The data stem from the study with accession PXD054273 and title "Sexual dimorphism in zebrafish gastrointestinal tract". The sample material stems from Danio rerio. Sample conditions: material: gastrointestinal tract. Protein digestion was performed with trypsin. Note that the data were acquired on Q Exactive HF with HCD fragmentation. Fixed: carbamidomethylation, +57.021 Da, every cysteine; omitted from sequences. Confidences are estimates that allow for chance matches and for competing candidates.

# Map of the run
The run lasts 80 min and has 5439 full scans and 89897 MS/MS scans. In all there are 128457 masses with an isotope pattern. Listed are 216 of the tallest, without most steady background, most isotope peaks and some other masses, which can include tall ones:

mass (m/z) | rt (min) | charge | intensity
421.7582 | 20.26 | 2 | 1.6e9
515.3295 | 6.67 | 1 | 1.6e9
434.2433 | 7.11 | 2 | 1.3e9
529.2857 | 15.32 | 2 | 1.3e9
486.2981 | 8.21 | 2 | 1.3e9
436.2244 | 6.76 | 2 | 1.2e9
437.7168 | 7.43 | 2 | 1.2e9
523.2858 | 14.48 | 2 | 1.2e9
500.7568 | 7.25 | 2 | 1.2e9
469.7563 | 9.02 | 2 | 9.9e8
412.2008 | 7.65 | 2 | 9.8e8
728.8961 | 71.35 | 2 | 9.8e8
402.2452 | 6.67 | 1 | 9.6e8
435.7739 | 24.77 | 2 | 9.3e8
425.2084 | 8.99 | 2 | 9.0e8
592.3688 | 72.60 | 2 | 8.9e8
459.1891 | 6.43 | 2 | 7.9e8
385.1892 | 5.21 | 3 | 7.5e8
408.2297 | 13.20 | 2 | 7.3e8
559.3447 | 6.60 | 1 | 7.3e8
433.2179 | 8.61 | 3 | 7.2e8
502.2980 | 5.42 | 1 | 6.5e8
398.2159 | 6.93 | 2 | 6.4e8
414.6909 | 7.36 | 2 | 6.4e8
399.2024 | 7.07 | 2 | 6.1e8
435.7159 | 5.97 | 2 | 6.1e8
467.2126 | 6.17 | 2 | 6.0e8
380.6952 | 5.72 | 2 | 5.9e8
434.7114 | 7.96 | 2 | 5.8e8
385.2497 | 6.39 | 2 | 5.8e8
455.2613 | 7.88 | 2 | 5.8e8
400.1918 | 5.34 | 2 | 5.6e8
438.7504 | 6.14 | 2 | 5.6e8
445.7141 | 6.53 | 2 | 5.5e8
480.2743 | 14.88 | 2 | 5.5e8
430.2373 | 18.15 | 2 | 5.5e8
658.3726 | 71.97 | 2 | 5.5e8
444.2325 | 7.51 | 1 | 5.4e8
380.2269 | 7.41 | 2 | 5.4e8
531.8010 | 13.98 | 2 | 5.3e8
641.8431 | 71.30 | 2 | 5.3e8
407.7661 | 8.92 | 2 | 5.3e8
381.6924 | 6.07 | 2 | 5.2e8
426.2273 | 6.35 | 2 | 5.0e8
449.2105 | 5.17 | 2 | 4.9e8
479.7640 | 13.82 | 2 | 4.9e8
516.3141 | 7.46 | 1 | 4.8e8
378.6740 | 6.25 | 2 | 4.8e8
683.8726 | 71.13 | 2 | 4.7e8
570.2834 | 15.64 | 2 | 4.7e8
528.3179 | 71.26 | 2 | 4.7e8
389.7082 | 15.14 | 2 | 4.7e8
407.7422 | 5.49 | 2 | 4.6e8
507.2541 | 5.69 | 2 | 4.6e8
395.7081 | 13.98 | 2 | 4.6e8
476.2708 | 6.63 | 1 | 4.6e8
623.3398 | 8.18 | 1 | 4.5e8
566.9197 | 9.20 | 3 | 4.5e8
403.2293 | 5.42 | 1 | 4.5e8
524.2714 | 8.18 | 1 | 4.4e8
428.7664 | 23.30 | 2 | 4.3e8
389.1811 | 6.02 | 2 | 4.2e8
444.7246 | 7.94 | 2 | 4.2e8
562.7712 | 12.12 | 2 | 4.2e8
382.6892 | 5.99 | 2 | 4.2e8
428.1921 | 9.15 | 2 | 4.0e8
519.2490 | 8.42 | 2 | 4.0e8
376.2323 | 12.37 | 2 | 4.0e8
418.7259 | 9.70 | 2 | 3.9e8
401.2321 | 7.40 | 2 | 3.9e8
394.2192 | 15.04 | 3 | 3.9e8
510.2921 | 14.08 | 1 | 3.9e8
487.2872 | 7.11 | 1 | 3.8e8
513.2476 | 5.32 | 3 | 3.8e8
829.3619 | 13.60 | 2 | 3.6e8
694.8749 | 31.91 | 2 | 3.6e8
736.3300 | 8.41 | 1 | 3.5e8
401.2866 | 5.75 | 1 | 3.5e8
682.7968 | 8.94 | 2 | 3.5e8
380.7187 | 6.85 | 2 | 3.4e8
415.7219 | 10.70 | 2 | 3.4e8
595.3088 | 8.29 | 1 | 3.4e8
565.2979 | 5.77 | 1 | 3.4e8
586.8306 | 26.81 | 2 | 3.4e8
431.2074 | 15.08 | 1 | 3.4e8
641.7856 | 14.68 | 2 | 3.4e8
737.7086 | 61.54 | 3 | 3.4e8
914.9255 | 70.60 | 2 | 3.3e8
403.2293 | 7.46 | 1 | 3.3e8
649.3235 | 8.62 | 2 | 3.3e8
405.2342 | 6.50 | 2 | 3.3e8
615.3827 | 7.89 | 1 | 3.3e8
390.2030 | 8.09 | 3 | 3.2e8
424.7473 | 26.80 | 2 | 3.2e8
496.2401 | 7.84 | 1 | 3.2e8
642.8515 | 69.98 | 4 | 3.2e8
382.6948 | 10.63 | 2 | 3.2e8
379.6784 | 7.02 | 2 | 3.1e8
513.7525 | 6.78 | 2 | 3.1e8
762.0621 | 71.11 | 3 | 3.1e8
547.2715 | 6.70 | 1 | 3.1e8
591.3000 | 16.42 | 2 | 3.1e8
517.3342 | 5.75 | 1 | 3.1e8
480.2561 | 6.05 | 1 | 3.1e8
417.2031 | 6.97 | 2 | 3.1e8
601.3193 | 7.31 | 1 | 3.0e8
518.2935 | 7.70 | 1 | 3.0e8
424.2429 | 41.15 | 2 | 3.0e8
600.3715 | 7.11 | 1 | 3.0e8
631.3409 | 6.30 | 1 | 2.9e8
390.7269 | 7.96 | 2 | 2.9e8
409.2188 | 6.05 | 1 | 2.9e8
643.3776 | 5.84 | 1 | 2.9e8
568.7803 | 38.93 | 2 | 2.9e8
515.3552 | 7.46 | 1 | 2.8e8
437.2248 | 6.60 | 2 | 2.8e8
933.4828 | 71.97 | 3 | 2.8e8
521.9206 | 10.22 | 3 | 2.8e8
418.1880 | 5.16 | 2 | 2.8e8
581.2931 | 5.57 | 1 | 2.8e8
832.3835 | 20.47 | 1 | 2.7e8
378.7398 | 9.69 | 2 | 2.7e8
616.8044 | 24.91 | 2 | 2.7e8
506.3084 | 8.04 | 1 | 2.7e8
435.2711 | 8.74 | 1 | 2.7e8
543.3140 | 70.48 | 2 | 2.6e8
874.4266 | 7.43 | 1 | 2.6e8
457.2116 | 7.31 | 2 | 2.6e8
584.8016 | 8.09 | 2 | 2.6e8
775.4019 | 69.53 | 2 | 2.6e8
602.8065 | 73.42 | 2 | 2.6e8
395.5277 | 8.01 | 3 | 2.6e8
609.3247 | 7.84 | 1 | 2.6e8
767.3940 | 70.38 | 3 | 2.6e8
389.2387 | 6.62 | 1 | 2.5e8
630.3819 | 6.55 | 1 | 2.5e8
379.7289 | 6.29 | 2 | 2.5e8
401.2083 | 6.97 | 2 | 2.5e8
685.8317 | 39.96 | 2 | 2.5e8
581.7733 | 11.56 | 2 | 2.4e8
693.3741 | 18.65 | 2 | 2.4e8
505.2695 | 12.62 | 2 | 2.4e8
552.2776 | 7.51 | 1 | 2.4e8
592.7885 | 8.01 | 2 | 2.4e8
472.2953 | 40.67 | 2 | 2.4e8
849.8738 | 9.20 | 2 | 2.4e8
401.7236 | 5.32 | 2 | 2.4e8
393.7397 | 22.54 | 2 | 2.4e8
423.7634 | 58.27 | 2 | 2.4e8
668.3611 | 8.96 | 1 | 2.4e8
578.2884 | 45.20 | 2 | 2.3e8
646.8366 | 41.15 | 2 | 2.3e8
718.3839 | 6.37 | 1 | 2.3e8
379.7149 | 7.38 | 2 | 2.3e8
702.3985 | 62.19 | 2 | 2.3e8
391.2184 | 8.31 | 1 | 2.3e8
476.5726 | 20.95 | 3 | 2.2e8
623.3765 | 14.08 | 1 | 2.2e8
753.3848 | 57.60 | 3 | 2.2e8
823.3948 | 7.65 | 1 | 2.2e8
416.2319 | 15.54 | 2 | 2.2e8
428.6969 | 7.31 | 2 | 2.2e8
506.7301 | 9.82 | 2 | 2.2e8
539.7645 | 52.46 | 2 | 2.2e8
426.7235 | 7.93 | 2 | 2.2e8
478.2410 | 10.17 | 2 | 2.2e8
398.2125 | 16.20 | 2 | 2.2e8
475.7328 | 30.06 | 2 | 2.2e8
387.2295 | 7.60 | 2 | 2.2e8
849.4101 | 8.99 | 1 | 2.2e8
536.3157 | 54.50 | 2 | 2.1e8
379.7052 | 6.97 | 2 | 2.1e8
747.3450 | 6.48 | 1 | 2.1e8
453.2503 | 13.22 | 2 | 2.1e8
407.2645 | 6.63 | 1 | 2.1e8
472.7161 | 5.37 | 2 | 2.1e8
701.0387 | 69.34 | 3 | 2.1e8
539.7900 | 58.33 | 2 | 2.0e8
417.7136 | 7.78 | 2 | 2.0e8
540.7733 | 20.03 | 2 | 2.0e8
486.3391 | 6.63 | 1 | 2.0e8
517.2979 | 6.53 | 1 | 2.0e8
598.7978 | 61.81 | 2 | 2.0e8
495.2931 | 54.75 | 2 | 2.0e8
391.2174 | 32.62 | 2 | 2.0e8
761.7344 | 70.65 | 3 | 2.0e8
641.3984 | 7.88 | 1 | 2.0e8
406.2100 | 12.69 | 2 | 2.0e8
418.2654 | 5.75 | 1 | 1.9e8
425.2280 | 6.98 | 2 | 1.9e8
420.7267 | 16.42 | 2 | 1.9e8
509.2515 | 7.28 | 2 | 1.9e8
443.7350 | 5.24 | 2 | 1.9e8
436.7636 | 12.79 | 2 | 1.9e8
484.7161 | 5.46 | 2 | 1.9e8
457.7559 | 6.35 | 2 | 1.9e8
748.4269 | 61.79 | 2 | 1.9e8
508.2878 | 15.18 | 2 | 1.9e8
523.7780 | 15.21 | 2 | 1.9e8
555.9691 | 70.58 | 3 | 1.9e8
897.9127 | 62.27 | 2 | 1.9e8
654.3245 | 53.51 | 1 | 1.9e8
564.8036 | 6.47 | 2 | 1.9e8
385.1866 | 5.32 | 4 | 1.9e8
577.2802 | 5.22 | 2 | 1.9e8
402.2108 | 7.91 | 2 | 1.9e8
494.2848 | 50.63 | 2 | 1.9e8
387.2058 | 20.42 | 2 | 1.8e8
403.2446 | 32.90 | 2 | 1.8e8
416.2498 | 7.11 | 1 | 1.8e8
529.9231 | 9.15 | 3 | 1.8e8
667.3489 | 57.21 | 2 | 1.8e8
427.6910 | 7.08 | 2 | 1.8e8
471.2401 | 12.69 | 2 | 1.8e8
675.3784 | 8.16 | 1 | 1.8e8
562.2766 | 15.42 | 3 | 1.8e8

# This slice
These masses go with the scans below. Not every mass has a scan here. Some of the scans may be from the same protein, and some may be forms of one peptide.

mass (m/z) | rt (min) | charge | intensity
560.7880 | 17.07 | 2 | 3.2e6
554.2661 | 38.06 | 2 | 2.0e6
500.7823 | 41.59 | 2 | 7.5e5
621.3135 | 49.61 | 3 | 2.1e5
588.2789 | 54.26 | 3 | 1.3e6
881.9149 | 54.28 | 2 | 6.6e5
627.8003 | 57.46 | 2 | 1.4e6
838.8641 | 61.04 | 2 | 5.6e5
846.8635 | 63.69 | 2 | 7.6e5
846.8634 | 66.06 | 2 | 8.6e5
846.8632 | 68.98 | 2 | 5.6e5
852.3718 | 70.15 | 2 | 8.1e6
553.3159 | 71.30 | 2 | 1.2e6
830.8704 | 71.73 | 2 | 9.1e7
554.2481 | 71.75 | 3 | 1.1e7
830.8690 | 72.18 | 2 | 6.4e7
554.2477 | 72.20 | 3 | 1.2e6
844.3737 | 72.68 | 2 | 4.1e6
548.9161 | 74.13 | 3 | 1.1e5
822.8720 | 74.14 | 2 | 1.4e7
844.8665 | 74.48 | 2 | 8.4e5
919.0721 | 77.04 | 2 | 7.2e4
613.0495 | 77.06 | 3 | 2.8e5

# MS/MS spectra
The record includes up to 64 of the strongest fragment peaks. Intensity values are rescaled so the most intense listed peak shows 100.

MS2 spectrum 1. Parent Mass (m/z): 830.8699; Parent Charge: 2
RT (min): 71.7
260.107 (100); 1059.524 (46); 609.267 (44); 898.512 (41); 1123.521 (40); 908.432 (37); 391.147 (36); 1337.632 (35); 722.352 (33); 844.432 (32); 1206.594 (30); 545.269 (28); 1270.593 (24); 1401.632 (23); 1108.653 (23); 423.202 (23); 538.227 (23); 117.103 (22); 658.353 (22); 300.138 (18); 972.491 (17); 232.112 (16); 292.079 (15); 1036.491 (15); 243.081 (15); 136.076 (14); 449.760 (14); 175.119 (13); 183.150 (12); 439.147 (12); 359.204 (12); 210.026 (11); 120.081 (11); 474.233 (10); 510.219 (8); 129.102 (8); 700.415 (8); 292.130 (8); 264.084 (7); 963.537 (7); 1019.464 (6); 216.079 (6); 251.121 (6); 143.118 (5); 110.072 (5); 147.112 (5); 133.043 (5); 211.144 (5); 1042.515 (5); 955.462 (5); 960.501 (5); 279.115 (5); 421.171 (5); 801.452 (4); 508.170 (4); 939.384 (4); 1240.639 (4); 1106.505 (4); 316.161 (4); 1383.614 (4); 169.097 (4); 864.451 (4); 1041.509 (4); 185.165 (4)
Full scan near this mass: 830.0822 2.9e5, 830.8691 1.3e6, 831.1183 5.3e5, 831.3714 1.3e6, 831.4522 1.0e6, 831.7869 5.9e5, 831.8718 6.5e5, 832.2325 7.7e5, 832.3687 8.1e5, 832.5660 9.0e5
Potential peptides:
- VCMFSQWIADTM[+15.9949]R, 0.99
From: trypsin (prss59.1, F1R894)
Labelled peaks: b2 260.107, y9-CH4SO 1059.524, y5 609.267, y7 908.432, b3 391.147, y11-CH4SO 1337.632, y6 722.352, y7-CH4SO 844.432, y10-CH4SO 1206.594, y5-CH4SO 545.269, y10 1270.593, y11 1401.632, y3 423.202, y4 538.227, y6-CH4SO 658.353, y8-CH4SO 972.491, a2 232.112, internal-CM 292.079, y8 1036.491, y1 175.119, internal-CMF 439.147, y3-CH4SO 359.204, imm. F 120.081, y4-CH4SO 474.233, internal-CM-CO 264.084, y8-NH3 1019.464, internal-MF-CO 251.121, imm. C(cam) 133.043, internal-MF 279.115, b7 939.384, y9-NH3 1106.505, y11-H2O 1383.614

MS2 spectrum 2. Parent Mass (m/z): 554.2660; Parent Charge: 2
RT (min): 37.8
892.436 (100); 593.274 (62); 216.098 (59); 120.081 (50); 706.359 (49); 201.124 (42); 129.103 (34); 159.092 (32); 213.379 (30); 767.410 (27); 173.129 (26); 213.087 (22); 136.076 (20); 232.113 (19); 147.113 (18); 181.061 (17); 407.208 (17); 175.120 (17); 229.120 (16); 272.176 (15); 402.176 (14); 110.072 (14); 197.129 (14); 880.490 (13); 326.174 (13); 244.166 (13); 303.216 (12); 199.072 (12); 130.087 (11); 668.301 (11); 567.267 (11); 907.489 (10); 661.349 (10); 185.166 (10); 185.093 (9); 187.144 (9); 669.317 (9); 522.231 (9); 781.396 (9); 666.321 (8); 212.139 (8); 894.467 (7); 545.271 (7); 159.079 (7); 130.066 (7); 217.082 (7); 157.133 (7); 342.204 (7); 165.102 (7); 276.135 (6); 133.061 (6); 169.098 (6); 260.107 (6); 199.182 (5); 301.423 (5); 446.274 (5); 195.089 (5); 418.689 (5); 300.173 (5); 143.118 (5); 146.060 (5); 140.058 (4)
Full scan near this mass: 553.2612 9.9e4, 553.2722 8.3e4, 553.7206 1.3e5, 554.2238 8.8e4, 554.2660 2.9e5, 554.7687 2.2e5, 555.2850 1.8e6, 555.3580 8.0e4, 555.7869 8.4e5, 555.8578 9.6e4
Potential peptides:
- SQWIADTMR, 0.99
From: trypsin (prss59.1, F1R894)
Labelled peaks: y7 892.436, y5 593.274, b2 216.098, y6 706.359, imm. W 159.092, y3 407.208, y1 175.120, b3 402.176, b2-NH3 199.072, y4 522.231, precursor-H2O++ 545.271

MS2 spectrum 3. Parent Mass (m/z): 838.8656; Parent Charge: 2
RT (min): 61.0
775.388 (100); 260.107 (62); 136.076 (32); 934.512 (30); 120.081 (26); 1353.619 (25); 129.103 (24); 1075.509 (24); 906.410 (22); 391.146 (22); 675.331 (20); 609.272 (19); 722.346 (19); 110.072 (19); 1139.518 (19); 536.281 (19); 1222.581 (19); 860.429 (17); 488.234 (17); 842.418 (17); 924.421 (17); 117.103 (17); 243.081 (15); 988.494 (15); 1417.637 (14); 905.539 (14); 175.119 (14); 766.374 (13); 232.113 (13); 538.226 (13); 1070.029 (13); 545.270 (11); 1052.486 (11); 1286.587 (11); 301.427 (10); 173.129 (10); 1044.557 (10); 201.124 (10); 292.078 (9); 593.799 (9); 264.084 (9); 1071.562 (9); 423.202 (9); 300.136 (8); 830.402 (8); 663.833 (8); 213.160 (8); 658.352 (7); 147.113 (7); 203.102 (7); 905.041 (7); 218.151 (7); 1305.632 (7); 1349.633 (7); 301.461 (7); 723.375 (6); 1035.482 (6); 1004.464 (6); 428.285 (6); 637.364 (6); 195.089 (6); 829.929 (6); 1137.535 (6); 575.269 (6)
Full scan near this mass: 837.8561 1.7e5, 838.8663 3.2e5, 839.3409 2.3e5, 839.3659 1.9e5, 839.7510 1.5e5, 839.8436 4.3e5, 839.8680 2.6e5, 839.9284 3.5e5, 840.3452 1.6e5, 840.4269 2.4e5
Relative to scan 1, the neutral mass is about 15.99 Da heavier. Shared peaks include scan 1's b2, b3, y1, y3, y5 and y6. Moved by the same mass: that scan's y7 to 924.421, y8 to 1052.486, y10 to 1286.587, y11 to 1417.637.
Potential peptides:
- VCMFSQW[+15.9949]IADTM[+15.9949]R, 0.99
From: trypsin (prss59.1, F1R894)
Labelled peaks: b2 260.107, imm. F 120.081, y7-H2O 906.410, b3 391.146, y5 609.272, y6 722.346, b9 1139.518, y10-CH4SO 1222.581, y7-CH4SO 860.429, y7 924.421, y8-CH4SO 988.494, y11 1417.637, y1 175.119, a2 232.113, b4 538.226, y5-CH4SO 545.270, y8 1052.486, y10 1286.587, y3 423.202, y6-CH4SO 658.352

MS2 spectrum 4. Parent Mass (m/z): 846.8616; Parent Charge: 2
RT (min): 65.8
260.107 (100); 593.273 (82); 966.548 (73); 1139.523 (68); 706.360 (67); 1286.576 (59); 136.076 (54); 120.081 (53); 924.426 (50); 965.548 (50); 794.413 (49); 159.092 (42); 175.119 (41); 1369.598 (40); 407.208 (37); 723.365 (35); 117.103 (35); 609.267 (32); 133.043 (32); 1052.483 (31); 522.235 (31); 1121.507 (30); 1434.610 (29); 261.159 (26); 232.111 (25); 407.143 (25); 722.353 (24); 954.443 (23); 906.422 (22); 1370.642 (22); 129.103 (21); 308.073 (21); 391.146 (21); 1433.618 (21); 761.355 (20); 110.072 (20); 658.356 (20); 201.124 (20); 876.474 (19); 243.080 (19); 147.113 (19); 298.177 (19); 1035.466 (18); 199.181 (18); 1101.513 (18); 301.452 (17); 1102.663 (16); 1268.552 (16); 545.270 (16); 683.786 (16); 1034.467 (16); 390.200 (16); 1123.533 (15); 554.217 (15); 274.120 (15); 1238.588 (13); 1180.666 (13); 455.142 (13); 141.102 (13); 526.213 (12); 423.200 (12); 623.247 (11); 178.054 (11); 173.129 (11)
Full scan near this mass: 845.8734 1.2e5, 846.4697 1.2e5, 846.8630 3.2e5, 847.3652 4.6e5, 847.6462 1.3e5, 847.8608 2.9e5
Against scan 3, this peptide measures about 15.99 Da heavier. Recurring here: scan 3's b2, y1, y7, y8 and y10. Moved by the same mass: that scan's b3 to 407.143, b4 to 554.217, y11 to 1433.618.
Potential peptides:
- VCM[+15.9949]FSQW[+31.9898]IADTMR, 0.90
From: trypsin (prss59.1, F1R894)
Labelled peaks: b2 260.107, y5 593.273, y9 1139.523, y6 706.360, y10 1286.576, imm. F 120.081, y7 924.426, imm. W 159.092, y1 175.119, y3 407.208, imm. C(cam) 133.043, y8 1052.483, y4 522.235, y9-H2O 1121.507, y11 13C 1434.610, a2 232.111, b3 407.143, y7-H2O 906.422, internal-CM[+15.9949] 308.073, y11 1433.618, y8-NH3 1035.466, y8-H2O 1034.467, b4 554.217, internal-CM[+15.9949]F 455.142, a4 526.213

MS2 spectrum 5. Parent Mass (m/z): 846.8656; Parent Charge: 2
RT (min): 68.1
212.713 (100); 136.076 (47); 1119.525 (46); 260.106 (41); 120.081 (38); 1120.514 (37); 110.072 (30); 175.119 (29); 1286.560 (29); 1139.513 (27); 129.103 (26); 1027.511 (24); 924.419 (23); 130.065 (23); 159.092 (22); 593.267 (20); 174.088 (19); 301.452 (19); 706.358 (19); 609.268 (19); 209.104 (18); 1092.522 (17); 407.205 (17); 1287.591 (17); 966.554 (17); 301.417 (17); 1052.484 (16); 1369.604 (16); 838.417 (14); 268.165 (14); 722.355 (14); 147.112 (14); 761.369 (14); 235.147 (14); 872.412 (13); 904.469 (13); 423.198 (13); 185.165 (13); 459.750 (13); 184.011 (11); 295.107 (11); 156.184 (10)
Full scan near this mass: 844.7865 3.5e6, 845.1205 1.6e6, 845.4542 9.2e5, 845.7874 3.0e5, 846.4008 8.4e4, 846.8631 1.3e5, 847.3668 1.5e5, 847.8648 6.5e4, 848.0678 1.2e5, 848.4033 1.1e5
Same precursor as scan 4, but 2 min later. Recurring here: that scan's y1, y3, y5, y6, y7, y8, y9 and y10.
Potential peptides:
- VCM[+15.9949]FSQW[+31.9898]IADTMR, 0.90
From: trypsin (prss59.1, F1R894)
Labelled peaks: b2 260.106, imm. F 120.081, y1 175.119, y10 1286.560, y9 1139.513, y7 924.419, imm. W 159.092, y5 593.267, y6 706.358, y3 407.205, y8 1052.484

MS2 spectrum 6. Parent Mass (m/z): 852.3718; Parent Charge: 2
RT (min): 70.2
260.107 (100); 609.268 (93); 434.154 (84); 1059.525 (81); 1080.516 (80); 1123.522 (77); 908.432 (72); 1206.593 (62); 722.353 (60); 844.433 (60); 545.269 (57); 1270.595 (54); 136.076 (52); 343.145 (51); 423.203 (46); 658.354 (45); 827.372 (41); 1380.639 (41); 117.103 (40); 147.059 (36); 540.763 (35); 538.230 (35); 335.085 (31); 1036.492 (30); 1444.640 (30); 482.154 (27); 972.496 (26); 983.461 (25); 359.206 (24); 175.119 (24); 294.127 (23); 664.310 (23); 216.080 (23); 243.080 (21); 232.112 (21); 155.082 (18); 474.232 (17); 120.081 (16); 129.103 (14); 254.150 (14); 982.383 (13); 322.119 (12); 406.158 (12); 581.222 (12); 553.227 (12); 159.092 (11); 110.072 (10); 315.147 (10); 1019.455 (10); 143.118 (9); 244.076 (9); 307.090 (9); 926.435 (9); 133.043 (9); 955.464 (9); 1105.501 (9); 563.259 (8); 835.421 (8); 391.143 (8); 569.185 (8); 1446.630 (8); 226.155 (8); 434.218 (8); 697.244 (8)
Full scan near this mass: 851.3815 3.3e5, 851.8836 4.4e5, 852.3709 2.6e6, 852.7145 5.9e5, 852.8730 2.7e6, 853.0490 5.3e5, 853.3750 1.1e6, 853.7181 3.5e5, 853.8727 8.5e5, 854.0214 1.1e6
Potential peptides: no confident match

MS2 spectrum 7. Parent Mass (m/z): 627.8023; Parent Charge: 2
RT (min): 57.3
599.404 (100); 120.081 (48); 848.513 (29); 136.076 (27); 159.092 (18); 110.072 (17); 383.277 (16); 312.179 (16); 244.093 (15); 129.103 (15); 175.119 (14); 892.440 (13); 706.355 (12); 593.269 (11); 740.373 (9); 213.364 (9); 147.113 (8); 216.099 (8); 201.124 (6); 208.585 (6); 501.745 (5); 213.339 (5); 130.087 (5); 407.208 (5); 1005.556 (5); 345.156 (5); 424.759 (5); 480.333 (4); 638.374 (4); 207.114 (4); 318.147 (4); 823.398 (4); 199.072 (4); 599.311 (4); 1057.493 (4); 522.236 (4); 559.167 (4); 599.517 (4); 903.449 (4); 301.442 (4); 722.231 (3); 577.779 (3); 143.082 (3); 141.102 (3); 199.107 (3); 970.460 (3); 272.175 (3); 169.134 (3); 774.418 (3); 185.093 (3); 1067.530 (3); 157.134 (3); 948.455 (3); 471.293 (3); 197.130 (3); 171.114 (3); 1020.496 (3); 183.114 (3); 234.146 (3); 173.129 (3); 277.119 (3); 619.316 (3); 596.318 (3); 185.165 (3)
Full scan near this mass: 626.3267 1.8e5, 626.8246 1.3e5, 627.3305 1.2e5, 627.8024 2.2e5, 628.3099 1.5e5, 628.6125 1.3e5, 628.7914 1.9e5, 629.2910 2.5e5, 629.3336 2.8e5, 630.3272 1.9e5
Compared with scan 2, the neutral mass is about 147.07 Da heavier. Recurring here: scan 2's y1, y3, y4, y5, y6 and y7.
Potential peptides:
- FSQWIADTMR, 0.99
From: trypsin (prss59.1, F1R894)
Labelled peaks: imm. F 120.081, imm. W 159.092, y1 175.119, y7 892.440, y6 706.355, y5 593.269, y8-H2O++ 501.745, y3 407.208, b3-H2O 345.156, a2 207.114, y4 522.236, y8 1020.496

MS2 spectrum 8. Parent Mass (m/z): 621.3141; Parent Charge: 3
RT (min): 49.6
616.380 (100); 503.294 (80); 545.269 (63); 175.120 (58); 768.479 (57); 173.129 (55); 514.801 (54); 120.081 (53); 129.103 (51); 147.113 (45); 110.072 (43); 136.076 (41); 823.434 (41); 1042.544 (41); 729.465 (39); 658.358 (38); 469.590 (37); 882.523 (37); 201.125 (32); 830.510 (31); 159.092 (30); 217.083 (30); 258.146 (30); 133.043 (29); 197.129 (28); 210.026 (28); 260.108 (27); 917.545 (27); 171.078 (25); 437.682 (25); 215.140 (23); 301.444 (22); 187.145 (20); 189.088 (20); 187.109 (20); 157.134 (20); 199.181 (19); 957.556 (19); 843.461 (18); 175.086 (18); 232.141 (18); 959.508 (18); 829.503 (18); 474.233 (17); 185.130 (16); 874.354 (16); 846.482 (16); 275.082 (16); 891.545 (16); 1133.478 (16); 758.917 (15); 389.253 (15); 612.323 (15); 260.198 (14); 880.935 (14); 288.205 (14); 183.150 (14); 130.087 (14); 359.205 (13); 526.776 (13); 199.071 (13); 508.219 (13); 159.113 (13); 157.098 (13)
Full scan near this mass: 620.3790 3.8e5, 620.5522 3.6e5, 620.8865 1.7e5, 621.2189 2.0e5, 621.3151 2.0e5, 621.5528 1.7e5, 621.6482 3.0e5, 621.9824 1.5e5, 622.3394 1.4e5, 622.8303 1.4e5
Potential peptides:
- TDEDREQASTLINTLR, 0.99
From: Eukaryotic translation initiation factor 4 gamma 2 (eif4g2b, A0A8M1N4J3)
Labelled peaks: y5 616.380, y4 503.294, y1 175.120, y14++ 823.434, y6 729.465, y7 830.510, b2 217.083, y8 917.545, b7++ 437.682, a2 189.088, b7 874.354, b10 1133.478, y13++ 758.917, y3 389.253, y15++ 880.935, y2 288.205, b2-H2O 199.071

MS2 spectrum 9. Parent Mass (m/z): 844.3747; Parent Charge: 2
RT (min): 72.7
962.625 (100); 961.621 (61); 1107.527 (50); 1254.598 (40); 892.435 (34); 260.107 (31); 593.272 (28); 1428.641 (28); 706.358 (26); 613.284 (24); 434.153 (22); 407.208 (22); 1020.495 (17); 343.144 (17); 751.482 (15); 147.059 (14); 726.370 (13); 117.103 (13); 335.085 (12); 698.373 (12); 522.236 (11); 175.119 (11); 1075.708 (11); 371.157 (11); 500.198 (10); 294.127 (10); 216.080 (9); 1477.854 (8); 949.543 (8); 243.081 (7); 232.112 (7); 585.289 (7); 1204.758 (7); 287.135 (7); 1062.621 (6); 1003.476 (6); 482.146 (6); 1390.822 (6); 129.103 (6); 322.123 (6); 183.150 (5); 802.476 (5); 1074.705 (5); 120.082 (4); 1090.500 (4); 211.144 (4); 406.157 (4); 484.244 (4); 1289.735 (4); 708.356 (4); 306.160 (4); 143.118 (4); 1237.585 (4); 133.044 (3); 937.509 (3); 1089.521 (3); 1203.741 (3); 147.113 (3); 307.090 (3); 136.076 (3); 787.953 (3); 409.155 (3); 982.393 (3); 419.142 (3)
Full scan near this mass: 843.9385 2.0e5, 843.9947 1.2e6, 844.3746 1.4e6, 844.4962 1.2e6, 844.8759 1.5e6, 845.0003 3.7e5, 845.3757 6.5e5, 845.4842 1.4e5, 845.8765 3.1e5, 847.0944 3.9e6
Potential peptides: no reliable match

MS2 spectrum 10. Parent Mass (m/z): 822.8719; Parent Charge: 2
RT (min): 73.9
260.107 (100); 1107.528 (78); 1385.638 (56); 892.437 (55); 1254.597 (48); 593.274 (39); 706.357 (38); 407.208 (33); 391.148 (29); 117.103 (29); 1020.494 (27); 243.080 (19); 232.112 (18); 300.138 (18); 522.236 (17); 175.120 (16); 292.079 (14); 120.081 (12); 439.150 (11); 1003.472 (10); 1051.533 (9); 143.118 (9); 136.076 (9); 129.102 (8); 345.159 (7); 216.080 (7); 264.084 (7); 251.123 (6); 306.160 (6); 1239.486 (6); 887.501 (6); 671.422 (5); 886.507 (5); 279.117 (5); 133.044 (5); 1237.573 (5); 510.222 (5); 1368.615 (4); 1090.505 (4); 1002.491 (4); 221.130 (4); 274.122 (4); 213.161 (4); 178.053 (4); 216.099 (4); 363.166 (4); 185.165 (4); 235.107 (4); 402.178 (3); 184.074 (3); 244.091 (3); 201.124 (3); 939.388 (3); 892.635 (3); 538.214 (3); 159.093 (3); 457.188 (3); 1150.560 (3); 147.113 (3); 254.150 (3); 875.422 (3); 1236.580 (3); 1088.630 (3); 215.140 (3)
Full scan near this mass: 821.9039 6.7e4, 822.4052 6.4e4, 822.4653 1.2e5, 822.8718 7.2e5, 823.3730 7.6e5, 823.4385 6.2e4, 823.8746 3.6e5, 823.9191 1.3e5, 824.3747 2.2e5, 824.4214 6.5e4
Against scan 1, the neutral mass is about 16.00 Da lighter. The peaks in common include that scan's b2, b3, b7 and y1. Shifted by that mass: scan 1's y3 to 407.208, y4 to 522.236, y5 to 593.274, y6 to 706.357, y7 to 892.437.
Potential peptides:
- VCMFSQWIADTMR, 0.99
From: trypsin (prss59.1, F1R894)
Labelled peaks: b2 260.107, y9 1107.528, y11 1385.638, y7 892.437, y10 1254.597, y5 593.274, y6 706.357, y3 407.208, b3 391.148, y8 1020.494, a2 232.112, y4 522.236, y1 175.120, internal-CM 292.079, imm. F 120.081, internal-CMF 439.150, y8-NH3 1003.472, internal-FSQ-H2O 345.159, internal-CM-CO 264.084, internal-MF-CO 251.123, y2 306.160, internal-MF 279.117, imm. C(cam) 133.044, y10-NH3 1237.573, a4 510.222, y11-NH3 1368.615, y9-NH3 1090.505, y8-H2O 1002.491, internal-SQ 216.099, internal-FSQ 363.166, internal-FS 235.107, internal-SQW 402.178, b7 939.388, b4 538.214, imm. W 159.093, y10-H2O 1236.580

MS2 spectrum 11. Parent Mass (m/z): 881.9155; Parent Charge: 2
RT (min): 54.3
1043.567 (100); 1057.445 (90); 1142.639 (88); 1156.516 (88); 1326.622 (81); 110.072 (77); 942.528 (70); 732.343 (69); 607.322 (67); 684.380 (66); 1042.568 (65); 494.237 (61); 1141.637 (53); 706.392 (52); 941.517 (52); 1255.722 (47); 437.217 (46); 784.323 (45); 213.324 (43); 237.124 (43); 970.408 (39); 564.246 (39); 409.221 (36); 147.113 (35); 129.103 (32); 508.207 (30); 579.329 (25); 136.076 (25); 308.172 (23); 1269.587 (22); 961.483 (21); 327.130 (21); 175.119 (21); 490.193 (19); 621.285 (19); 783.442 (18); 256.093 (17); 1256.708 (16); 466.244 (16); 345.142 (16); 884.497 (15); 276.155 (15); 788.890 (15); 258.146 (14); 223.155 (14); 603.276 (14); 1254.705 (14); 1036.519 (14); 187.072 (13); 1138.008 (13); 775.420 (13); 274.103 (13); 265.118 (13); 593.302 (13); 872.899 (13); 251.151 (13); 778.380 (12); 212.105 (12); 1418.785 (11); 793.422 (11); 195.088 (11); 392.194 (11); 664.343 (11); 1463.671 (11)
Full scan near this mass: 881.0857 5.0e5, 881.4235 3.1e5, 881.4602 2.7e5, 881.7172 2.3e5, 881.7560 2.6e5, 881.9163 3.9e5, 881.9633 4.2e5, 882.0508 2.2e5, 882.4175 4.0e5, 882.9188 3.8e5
Potential peptides:
- GELHGIVSWGYGCAEK, 0.99
From: trypsin (prss59.1, F1R894)
Labelled peaks: y9 1057.445, y10 1156.516, y12 1326.622, imm. H 110.072, y13++ 732.343, b6 607.322, b5 494.237, b7 706.392, b4 437.217, y7 784.323, y8 970.408, y5 564.246, a4 409.221, y1 147.113, y1-H2O 129.103, a6 579.329, imm. Y 136.076, internal-LHG 308.172, y11 1269.587, b9-H2O 961.483, y4-NH3 490.193, a5 466.244, y2 276.155, y14++ 788.890, y2-H2O 258.146, internal-LH-CO 223.155, b10 1036.519, b2 187.072, b8-H2O 775.420, precursor-H2O++ 872.899, internal-LH 251.151, b8 793.422, internal-HG 195.088, y13 1463.671

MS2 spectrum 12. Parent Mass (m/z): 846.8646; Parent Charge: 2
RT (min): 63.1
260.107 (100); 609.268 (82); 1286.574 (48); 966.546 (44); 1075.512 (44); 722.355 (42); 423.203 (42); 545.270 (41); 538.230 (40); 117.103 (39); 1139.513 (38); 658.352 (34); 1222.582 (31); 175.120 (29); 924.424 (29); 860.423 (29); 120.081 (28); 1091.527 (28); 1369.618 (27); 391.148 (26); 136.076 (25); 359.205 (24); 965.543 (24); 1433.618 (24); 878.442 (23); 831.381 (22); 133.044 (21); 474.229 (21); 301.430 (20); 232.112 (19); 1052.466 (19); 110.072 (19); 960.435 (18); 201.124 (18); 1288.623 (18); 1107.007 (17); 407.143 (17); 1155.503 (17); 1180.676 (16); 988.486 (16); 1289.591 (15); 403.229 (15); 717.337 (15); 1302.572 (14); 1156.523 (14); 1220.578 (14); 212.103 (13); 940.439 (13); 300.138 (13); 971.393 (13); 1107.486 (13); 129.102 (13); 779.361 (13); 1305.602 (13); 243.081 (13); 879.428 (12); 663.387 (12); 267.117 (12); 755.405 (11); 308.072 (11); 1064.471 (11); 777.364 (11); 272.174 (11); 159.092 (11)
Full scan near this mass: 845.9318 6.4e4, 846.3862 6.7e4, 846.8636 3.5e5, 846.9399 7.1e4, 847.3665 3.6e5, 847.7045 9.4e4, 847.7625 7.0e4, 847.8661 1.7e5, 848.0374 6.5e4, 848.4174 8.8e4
The same precursor as scan 4, but 3 min earlier. A modification may sit on another residue here, which would move the fragments between the two sites. The peaks in common include scan 4's b2, y1 and y11.
Potential peptides:
- VCMFSQW[+31.9898]IADTM[+15.9949]R, 0.85
From: trypsin (prss59.1, F1R894)
Labelled peaks: b2 260.107, y5 609.268, y6 722.355, y3 423.203, y5-CH4SO 545.270, y4 538.230, y6-CH4SO 658.352, y1 175.120, imm. F 120.081, y11-CH4SO 1369.618, b3 391.148, y3-CH4SO 359.205, y11 1433.618, imm. C(cam) 133.044, y4-CH4SO 474.229, a2 232.112, b9 1155.503, y10 1302.572, b7 971.393, imm. W 159.092

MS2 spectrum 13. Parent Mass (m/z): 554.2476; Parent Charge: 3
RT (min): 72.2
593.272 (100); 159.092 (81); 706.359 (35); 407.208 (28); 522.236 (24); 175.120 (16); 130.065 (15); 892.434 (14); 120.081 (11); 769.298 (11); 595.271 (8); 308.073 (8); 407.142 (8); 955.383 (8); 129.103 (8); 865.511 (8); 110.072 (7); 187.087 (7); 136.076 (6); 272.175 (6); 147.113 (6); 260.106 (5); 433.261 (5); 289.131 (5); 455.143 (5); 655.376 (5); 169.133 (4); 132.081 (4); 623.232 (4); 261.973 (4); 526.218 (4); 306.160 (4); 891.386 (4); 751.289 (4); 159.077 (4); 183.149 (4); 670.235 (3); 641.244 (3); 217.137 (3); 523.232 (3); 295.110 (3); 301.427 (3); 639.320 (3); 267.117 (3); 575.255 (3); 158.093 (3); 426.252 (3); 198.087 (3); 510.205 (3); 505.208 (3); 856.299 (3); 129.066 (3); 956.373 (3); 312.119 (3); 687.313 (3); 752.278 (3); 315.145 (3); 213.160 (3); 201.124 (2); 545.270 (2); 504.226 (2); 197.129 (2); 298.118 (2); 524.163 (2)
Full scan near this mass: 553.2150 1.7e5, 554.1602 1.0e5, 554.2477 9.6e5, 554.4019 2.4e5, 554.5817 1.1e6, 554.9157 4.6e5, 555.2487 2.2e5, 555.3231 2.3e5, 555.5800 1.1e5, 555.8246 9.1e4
Relative to scan 3, this peptide measures about 16.00 Da lighter. The peaks in common include scan 3's b2 and y1. Moved by the same mass: scan 3's y3 to 407.208, y5 to 593.272, y6 to 706.359.
Potential peptides:
- VCM[+15.9949]FSQWIADTMR, 0.99
From: trypsin (prss59.1, F1R894)
Labelled peaks: y5 593.272, imm. W 159.092, y6 706.359, y3 407.208, y4 522.236, y1 175.120, y7 892.434, imm. F 120.081, b6 769.298, internal-CM[+15.9949] 308.073, b3 407.142, b7 955.383, b2 260.106, y2-NH3 289.131, internal-CM[+15.9949]F 455.143, b5-H2O 623.232, y2 306.160, b7-CH4SO 891.386, b6-H2O 751.289, b5 641.244, internal-M[+15.9949]F 295.110, internal-M[+15.9949]F-CO 267.117, y1-NH3 158.093, internal-M[+15.9949]FSQ 510.205, y4-NH3 505.208, b6-NH3 752.278, internal-QW 315.145, y4-H2O 504.226

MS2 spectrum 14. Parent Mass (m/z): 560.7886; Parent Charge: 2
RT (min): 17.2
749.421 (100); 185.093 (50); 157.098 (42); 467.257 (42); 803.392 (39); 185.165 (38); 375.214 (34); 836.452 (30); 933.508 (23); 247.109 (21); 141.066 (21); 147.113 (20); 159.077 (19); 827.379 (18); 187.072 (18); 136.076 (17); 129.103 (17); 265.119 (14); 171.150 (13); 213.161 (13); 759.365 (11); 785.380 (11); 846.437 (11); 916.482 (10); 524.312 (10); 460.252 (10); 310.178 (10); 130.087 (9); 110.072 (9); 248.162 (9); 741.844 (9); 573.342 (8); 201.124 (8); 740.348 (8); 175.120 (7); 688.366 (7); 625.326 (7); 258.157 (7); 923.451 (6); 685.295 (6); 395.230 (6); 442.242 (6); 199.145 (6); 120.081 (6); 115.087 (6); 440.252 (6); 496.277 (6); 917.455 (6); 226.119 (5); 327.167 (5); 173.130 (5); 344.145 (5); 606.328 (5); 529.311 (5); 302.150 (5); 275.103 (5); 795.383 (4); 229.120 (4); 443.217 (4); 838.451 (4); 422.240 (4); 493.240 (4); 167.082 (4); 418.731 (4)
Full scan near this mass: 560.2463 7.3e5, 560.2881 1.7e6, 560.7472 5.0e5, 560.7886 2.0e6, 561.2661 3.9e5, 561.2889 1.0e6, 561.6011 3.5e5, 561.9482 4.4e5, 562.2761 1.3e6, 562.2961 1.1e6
Potential peptides:
- ADPSPQTIYK isolated at M+1, 0.99
From: Eukaryotic translation initiation factor 4 gamma 2 (eif4g2b, A0A8M1N4J3)
Labelled peaks: y6 749.421, y8++ 467.257, y6++ 375.214, y7 836.452, y8 933.508, y1 147.113, a2 159.077, b2 187.072, imm. Y 136.076, y1-H2O 129.103, y8-NH3 916.482, y4 524.312, y2 310.178, y1-NH3 130.087, internal-PQTI 440.252, internal-PQT 327.167, y7++ 418.731

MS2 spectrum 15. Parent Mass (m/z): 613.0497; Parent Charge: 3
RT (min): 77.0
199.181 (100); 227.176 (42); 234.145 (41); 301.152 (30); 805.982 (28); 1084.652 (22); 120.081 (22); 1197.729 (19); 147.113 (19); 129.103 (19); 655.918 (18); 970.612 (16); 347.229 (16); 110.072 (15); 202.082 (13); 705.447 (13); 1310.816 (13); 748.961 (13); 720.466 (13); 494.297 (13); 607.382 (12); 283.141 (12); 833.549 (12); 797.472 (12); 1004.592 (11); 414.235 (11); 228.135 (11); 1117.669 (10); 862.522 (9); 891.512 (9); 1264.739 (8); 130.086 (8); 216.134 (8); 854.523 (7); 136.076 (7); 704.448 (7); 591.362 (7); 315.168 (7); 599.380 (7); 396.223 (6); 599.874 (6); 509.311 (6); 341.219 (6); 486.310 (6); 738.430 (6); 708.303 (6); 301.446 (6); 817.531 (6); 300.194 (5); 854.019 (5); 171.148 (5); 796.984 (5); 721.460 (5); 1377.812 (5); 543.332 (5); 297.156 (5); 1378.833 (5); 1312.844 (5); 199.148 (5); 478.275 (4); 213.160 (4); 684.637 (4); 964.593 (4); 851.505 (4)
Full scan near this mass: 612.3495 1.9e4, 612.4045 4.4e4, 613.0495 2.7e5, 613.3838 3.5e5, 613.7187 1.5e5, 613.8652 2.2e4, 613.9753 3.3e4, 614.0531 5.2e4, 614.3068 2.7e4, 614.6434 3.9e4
Potential peptides:
- ILNSVILNHLLLFISK, 0.99
From: protein disulfide-isomerase (PDIA2, Q1RM43)
Labelled peaks: a2 199.181, b2 227.176, y2 234.145, internal-NSV 301.152, y14++ 805.982, y9 1084.652, imm. F 120.081, y10 1197.729, y1 147.113, y1-H2O 129.103, y11++ 655.918, y8 970.612, y3 347.229, imm. H 110.072, internal-NS 202.082, y12++ 705.447, y11 1310.816, y13++ 748.961, y6 720.466, y4 494.297, y5 607.382, internal-NSV-H2O 283.141, y7 833.549, y14-NH3++ 797.472, b9 1004.592, internal-LNSV 414.235, internal-LN 228.135, b10 1117.669, y15++ 862.522, y1-NH3 130.086, y2-H2O 216.134, y15-NH3++ 13C 854.523, internal-LNS 315.168, b5-H2O 509.311, b3 341.219, internal-SVI 300.194, y15-NH3++ 854.019, y14-H2O++ 796.984, internal-LNS-H2O 297.156, internal-ILNH 478.275, internal-VI 213.160

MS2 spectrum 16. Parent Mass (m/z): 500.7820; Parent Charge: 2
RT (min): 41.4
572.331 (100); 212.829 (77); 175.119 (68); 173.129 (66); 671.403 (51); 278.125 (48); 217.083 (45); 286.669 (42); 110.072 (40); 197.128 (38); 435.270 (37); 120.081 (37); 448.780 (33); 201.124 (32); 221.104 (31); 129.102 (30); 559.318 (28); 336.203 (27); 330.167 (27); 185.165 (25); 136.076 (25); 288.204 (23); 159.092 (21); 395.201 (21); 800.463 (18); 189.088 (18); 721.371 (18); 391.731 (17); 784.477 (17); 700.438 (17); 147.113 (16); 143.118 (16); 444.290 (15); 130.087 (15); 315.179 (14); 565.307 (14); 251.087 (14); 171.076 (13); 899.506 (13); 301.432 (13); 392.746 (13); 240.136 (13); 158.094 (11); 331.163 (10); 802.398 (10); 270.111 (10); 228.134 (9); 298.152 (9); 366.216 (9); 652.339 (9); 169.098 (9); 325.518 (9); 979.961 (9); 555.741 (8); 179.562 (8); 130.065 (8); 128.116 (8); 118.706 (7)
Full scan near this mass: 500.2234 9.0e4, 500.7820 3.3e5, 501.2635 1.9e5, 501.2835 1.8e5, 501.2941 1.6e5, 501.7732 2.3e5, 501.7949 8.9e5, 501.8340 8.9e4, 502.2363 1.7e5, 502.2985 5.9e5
Potential peptides:
- TDLVHFIR, 0.99
From: protein disulfide-isomerase (PDIA2, Q1RM43)
Labelled peaks: y4 572.331, y1 175.119, y5 671.403, b2 217.083, y4++ 286.669, imm. H 110.072, y3 435.270, imm. F 120.081, y5++ 336.203, b3 330.167, y2 288.204, a2 189.088, y6 784.477, y7 899.506, y6++ 392.746, y1-NH3 158.094

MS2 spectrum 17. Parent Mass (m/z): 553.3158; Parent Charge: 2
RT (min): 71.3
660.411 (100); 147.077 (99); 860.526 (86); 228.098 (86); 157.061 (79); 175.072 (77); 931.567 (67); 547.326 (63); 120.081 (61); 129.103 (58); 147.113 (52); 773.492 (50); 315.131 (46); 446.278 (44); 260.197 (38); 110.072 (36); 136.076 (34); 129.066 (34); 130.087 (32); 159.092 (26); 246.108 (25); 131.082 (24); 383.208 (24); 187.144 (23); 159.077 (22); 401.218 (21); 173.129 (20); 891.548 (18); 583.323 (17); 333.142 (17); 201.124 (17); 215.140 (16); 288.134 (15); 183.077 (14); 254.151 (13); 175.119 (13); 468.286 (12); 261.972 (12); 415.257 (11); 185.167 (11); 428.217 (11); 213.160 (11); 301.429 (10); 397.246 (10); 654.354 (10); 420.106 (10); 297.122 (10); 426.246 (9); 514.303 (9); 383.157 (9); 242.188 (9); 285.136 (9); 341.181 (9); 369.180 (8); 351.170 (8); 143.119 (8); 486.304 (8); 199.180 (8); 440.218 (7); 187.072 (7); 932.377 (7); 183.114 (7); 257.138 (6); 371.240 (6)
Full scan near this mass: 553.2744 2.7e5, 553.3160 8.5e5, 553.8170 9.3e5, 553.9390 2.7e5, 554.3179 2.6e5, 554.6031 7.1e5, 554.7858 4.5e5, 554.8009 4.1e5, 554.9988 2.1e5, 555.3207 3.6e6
Potential peptides:
- SSASILTWLK, 0.99
From: protein disulfide-isomerase (PDIA2, Q1RM43)
Labelled peaks: y5 660.411, a2 147.077, y7 860.526, b3-H2O 228.098, b2-H2O 157.061, b2 175.072, y8 931.567, y4 547.326, y1-H2O 129.103, y1 147.113, y6 773.492, b4-H2O 315.131, y3 446.278, y2 260.197, y1-NH3 130.087, imm. W 159.092, b3 246.108, internal-SA-CO 131.082, internal-LTW-H2O 383.208, internal-LT-CO 187.144, internal-SA 159.077, internal-LTW 401.218, internal-SI-CO 173.129, b4 333.142, internal-SI 201.124, internal-LT 215.140, internal-TW 288.134, internal-SILT 415.257, b5-H2O 428.217, internal-ILTW 514.303, y2-H2O 242.188, internal-SI-H2O 183.114

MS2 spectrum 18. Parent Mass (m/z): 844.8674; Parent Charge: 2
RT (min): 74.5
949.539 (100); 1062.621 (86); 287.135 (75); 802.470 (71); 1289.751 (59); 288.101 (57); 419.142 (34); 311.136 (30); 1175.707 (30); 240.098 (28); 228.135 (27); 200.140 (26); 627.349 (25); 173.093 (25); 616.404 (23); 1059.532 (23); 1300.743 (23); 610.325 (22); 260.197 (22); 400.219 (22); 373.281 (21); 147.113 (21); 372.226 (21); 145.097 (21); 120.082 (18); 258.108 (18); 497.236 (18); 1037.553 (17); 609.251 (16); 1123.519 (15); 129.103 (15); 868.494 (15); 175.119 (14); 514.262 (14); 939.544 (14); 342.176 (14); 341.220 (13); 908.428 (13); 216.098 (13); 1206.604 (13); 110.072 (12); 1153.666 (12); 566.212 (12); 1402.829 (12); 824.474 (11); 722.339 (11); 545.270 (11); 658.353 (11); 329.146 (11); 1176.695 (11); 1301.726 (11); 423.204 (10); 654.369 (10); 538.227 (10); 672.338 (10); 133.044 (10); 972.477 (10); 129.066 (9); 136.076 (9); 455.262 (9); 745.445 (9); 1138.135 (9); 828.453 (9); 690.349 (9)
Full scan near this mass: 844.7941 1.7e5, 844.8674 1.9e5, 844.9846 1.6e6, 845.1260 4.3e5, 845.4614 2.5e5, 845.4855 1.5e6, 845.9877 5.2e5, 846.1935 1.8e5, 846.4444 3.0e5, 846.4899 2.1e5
Potential peptides:
- [+27.9949]-VCMFSQWIADTM[+15.9949]R, 0.40
From: trypsin (prss59.1, F1R894), if the peptide is right
Labelled peaks: b2 288.101, b3 419.142, imm. F 120.082, y9 1123.519, y1 175.119, y7 908.428, b4 566.212, y6 722.339, y5-CH4SO 545.270, y6-CH4SO 658.353, y3 423.204, y4 538.227, imm. C(cam) 133.044

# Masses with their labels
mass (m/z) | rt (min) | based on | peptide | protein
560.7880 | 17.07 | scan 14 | ADPSPQTIYK isolated at M+1 | eif4g2b
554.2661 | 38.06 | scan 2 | SQWIADTMR | prss59.1
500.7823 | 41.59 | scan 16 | TDLVHFIR | PDIA2
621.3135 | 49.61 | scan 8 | TDEDREQASTLINTLR | eif4g2b
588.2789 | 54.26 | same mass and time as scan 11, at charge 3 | GELHGIVSWGYGCAEK | prss59.1
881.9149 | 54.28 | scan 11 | GELHGIVSWGYGCAEK | prss59.1
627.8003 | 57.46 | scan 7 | FSQWIADTMR | prss59.1
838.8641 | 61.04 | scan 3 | VCMFSQW[+15.9949]IADTM[+15.9949]R | prss59.1
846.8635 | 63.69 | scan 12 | VCMFSQW[+31.9898]IADTM[+15.9949]R | prss59.1
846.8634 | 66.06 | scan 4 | VCM[+15.9949]FSQW[+31.9898]IADTMR | prss59.1
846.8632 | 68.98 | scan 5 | VCM[+15.9949]FSQW[+31.9898]IADTMR | prss59.1
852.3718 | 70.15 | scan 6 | not assigned | -
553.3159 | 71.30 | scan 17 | SSASILTWLK | PDIA2
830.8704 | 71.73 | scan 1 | VCMFSQWIADTM[+15.9949]R | prss59.1
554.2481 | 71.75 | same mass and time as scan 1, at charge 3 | VCMFSQWIADTM[+15.9949]R | prss59.1
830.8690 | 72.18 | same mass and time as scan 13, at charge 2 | VCM[+15.9949]FSQWIADTMR | prss59.1
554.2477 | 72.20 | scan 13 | VCM[+15.9949]FSQWIADTMR | prss59.1
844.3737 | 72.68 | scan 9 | not assigned | -
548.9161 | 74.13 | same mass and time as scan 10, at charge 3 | VCMFSQWIADTMR | prss59.1
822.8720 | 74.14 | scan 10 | VCMFSQWIADTMR | prss59.1
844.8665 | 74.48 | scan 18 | [+27.9949]-VCMFSQWIADTM[+15.9949]R (only a guess) | prss59.1, if the peptide is right
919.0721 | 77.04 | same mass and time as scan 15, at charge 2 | ILNSVILNHLLLFISK | PDIA2
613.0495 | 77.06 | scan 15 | ILNSVILNHLLLFISK | PDIA2

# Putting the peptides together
- Scans 1, 2, 3, 4, 5, 7, 10, 11, 12 and 13: 4 peptides of trypsin (prss59.1, F1R894). These scans cover residues 204-219 and 228-240 of its 242 residues. Scan 18 may belong here too.
- Scans 8 and 14: 2 peptides of Eukaryotic translation initiation factor 4 gamma 2 (eif4g2b, A0A8M1N4J3). These scans cover residues 585-600 and 735-744 of its 898 residues.
- Scans 15, 16 and 17: 3 peptides of protein disulfide-isomerase (PDIA2, Q1RM43). These scans cover residues 128-137, 231-238 and 256-271 of its 510 residues.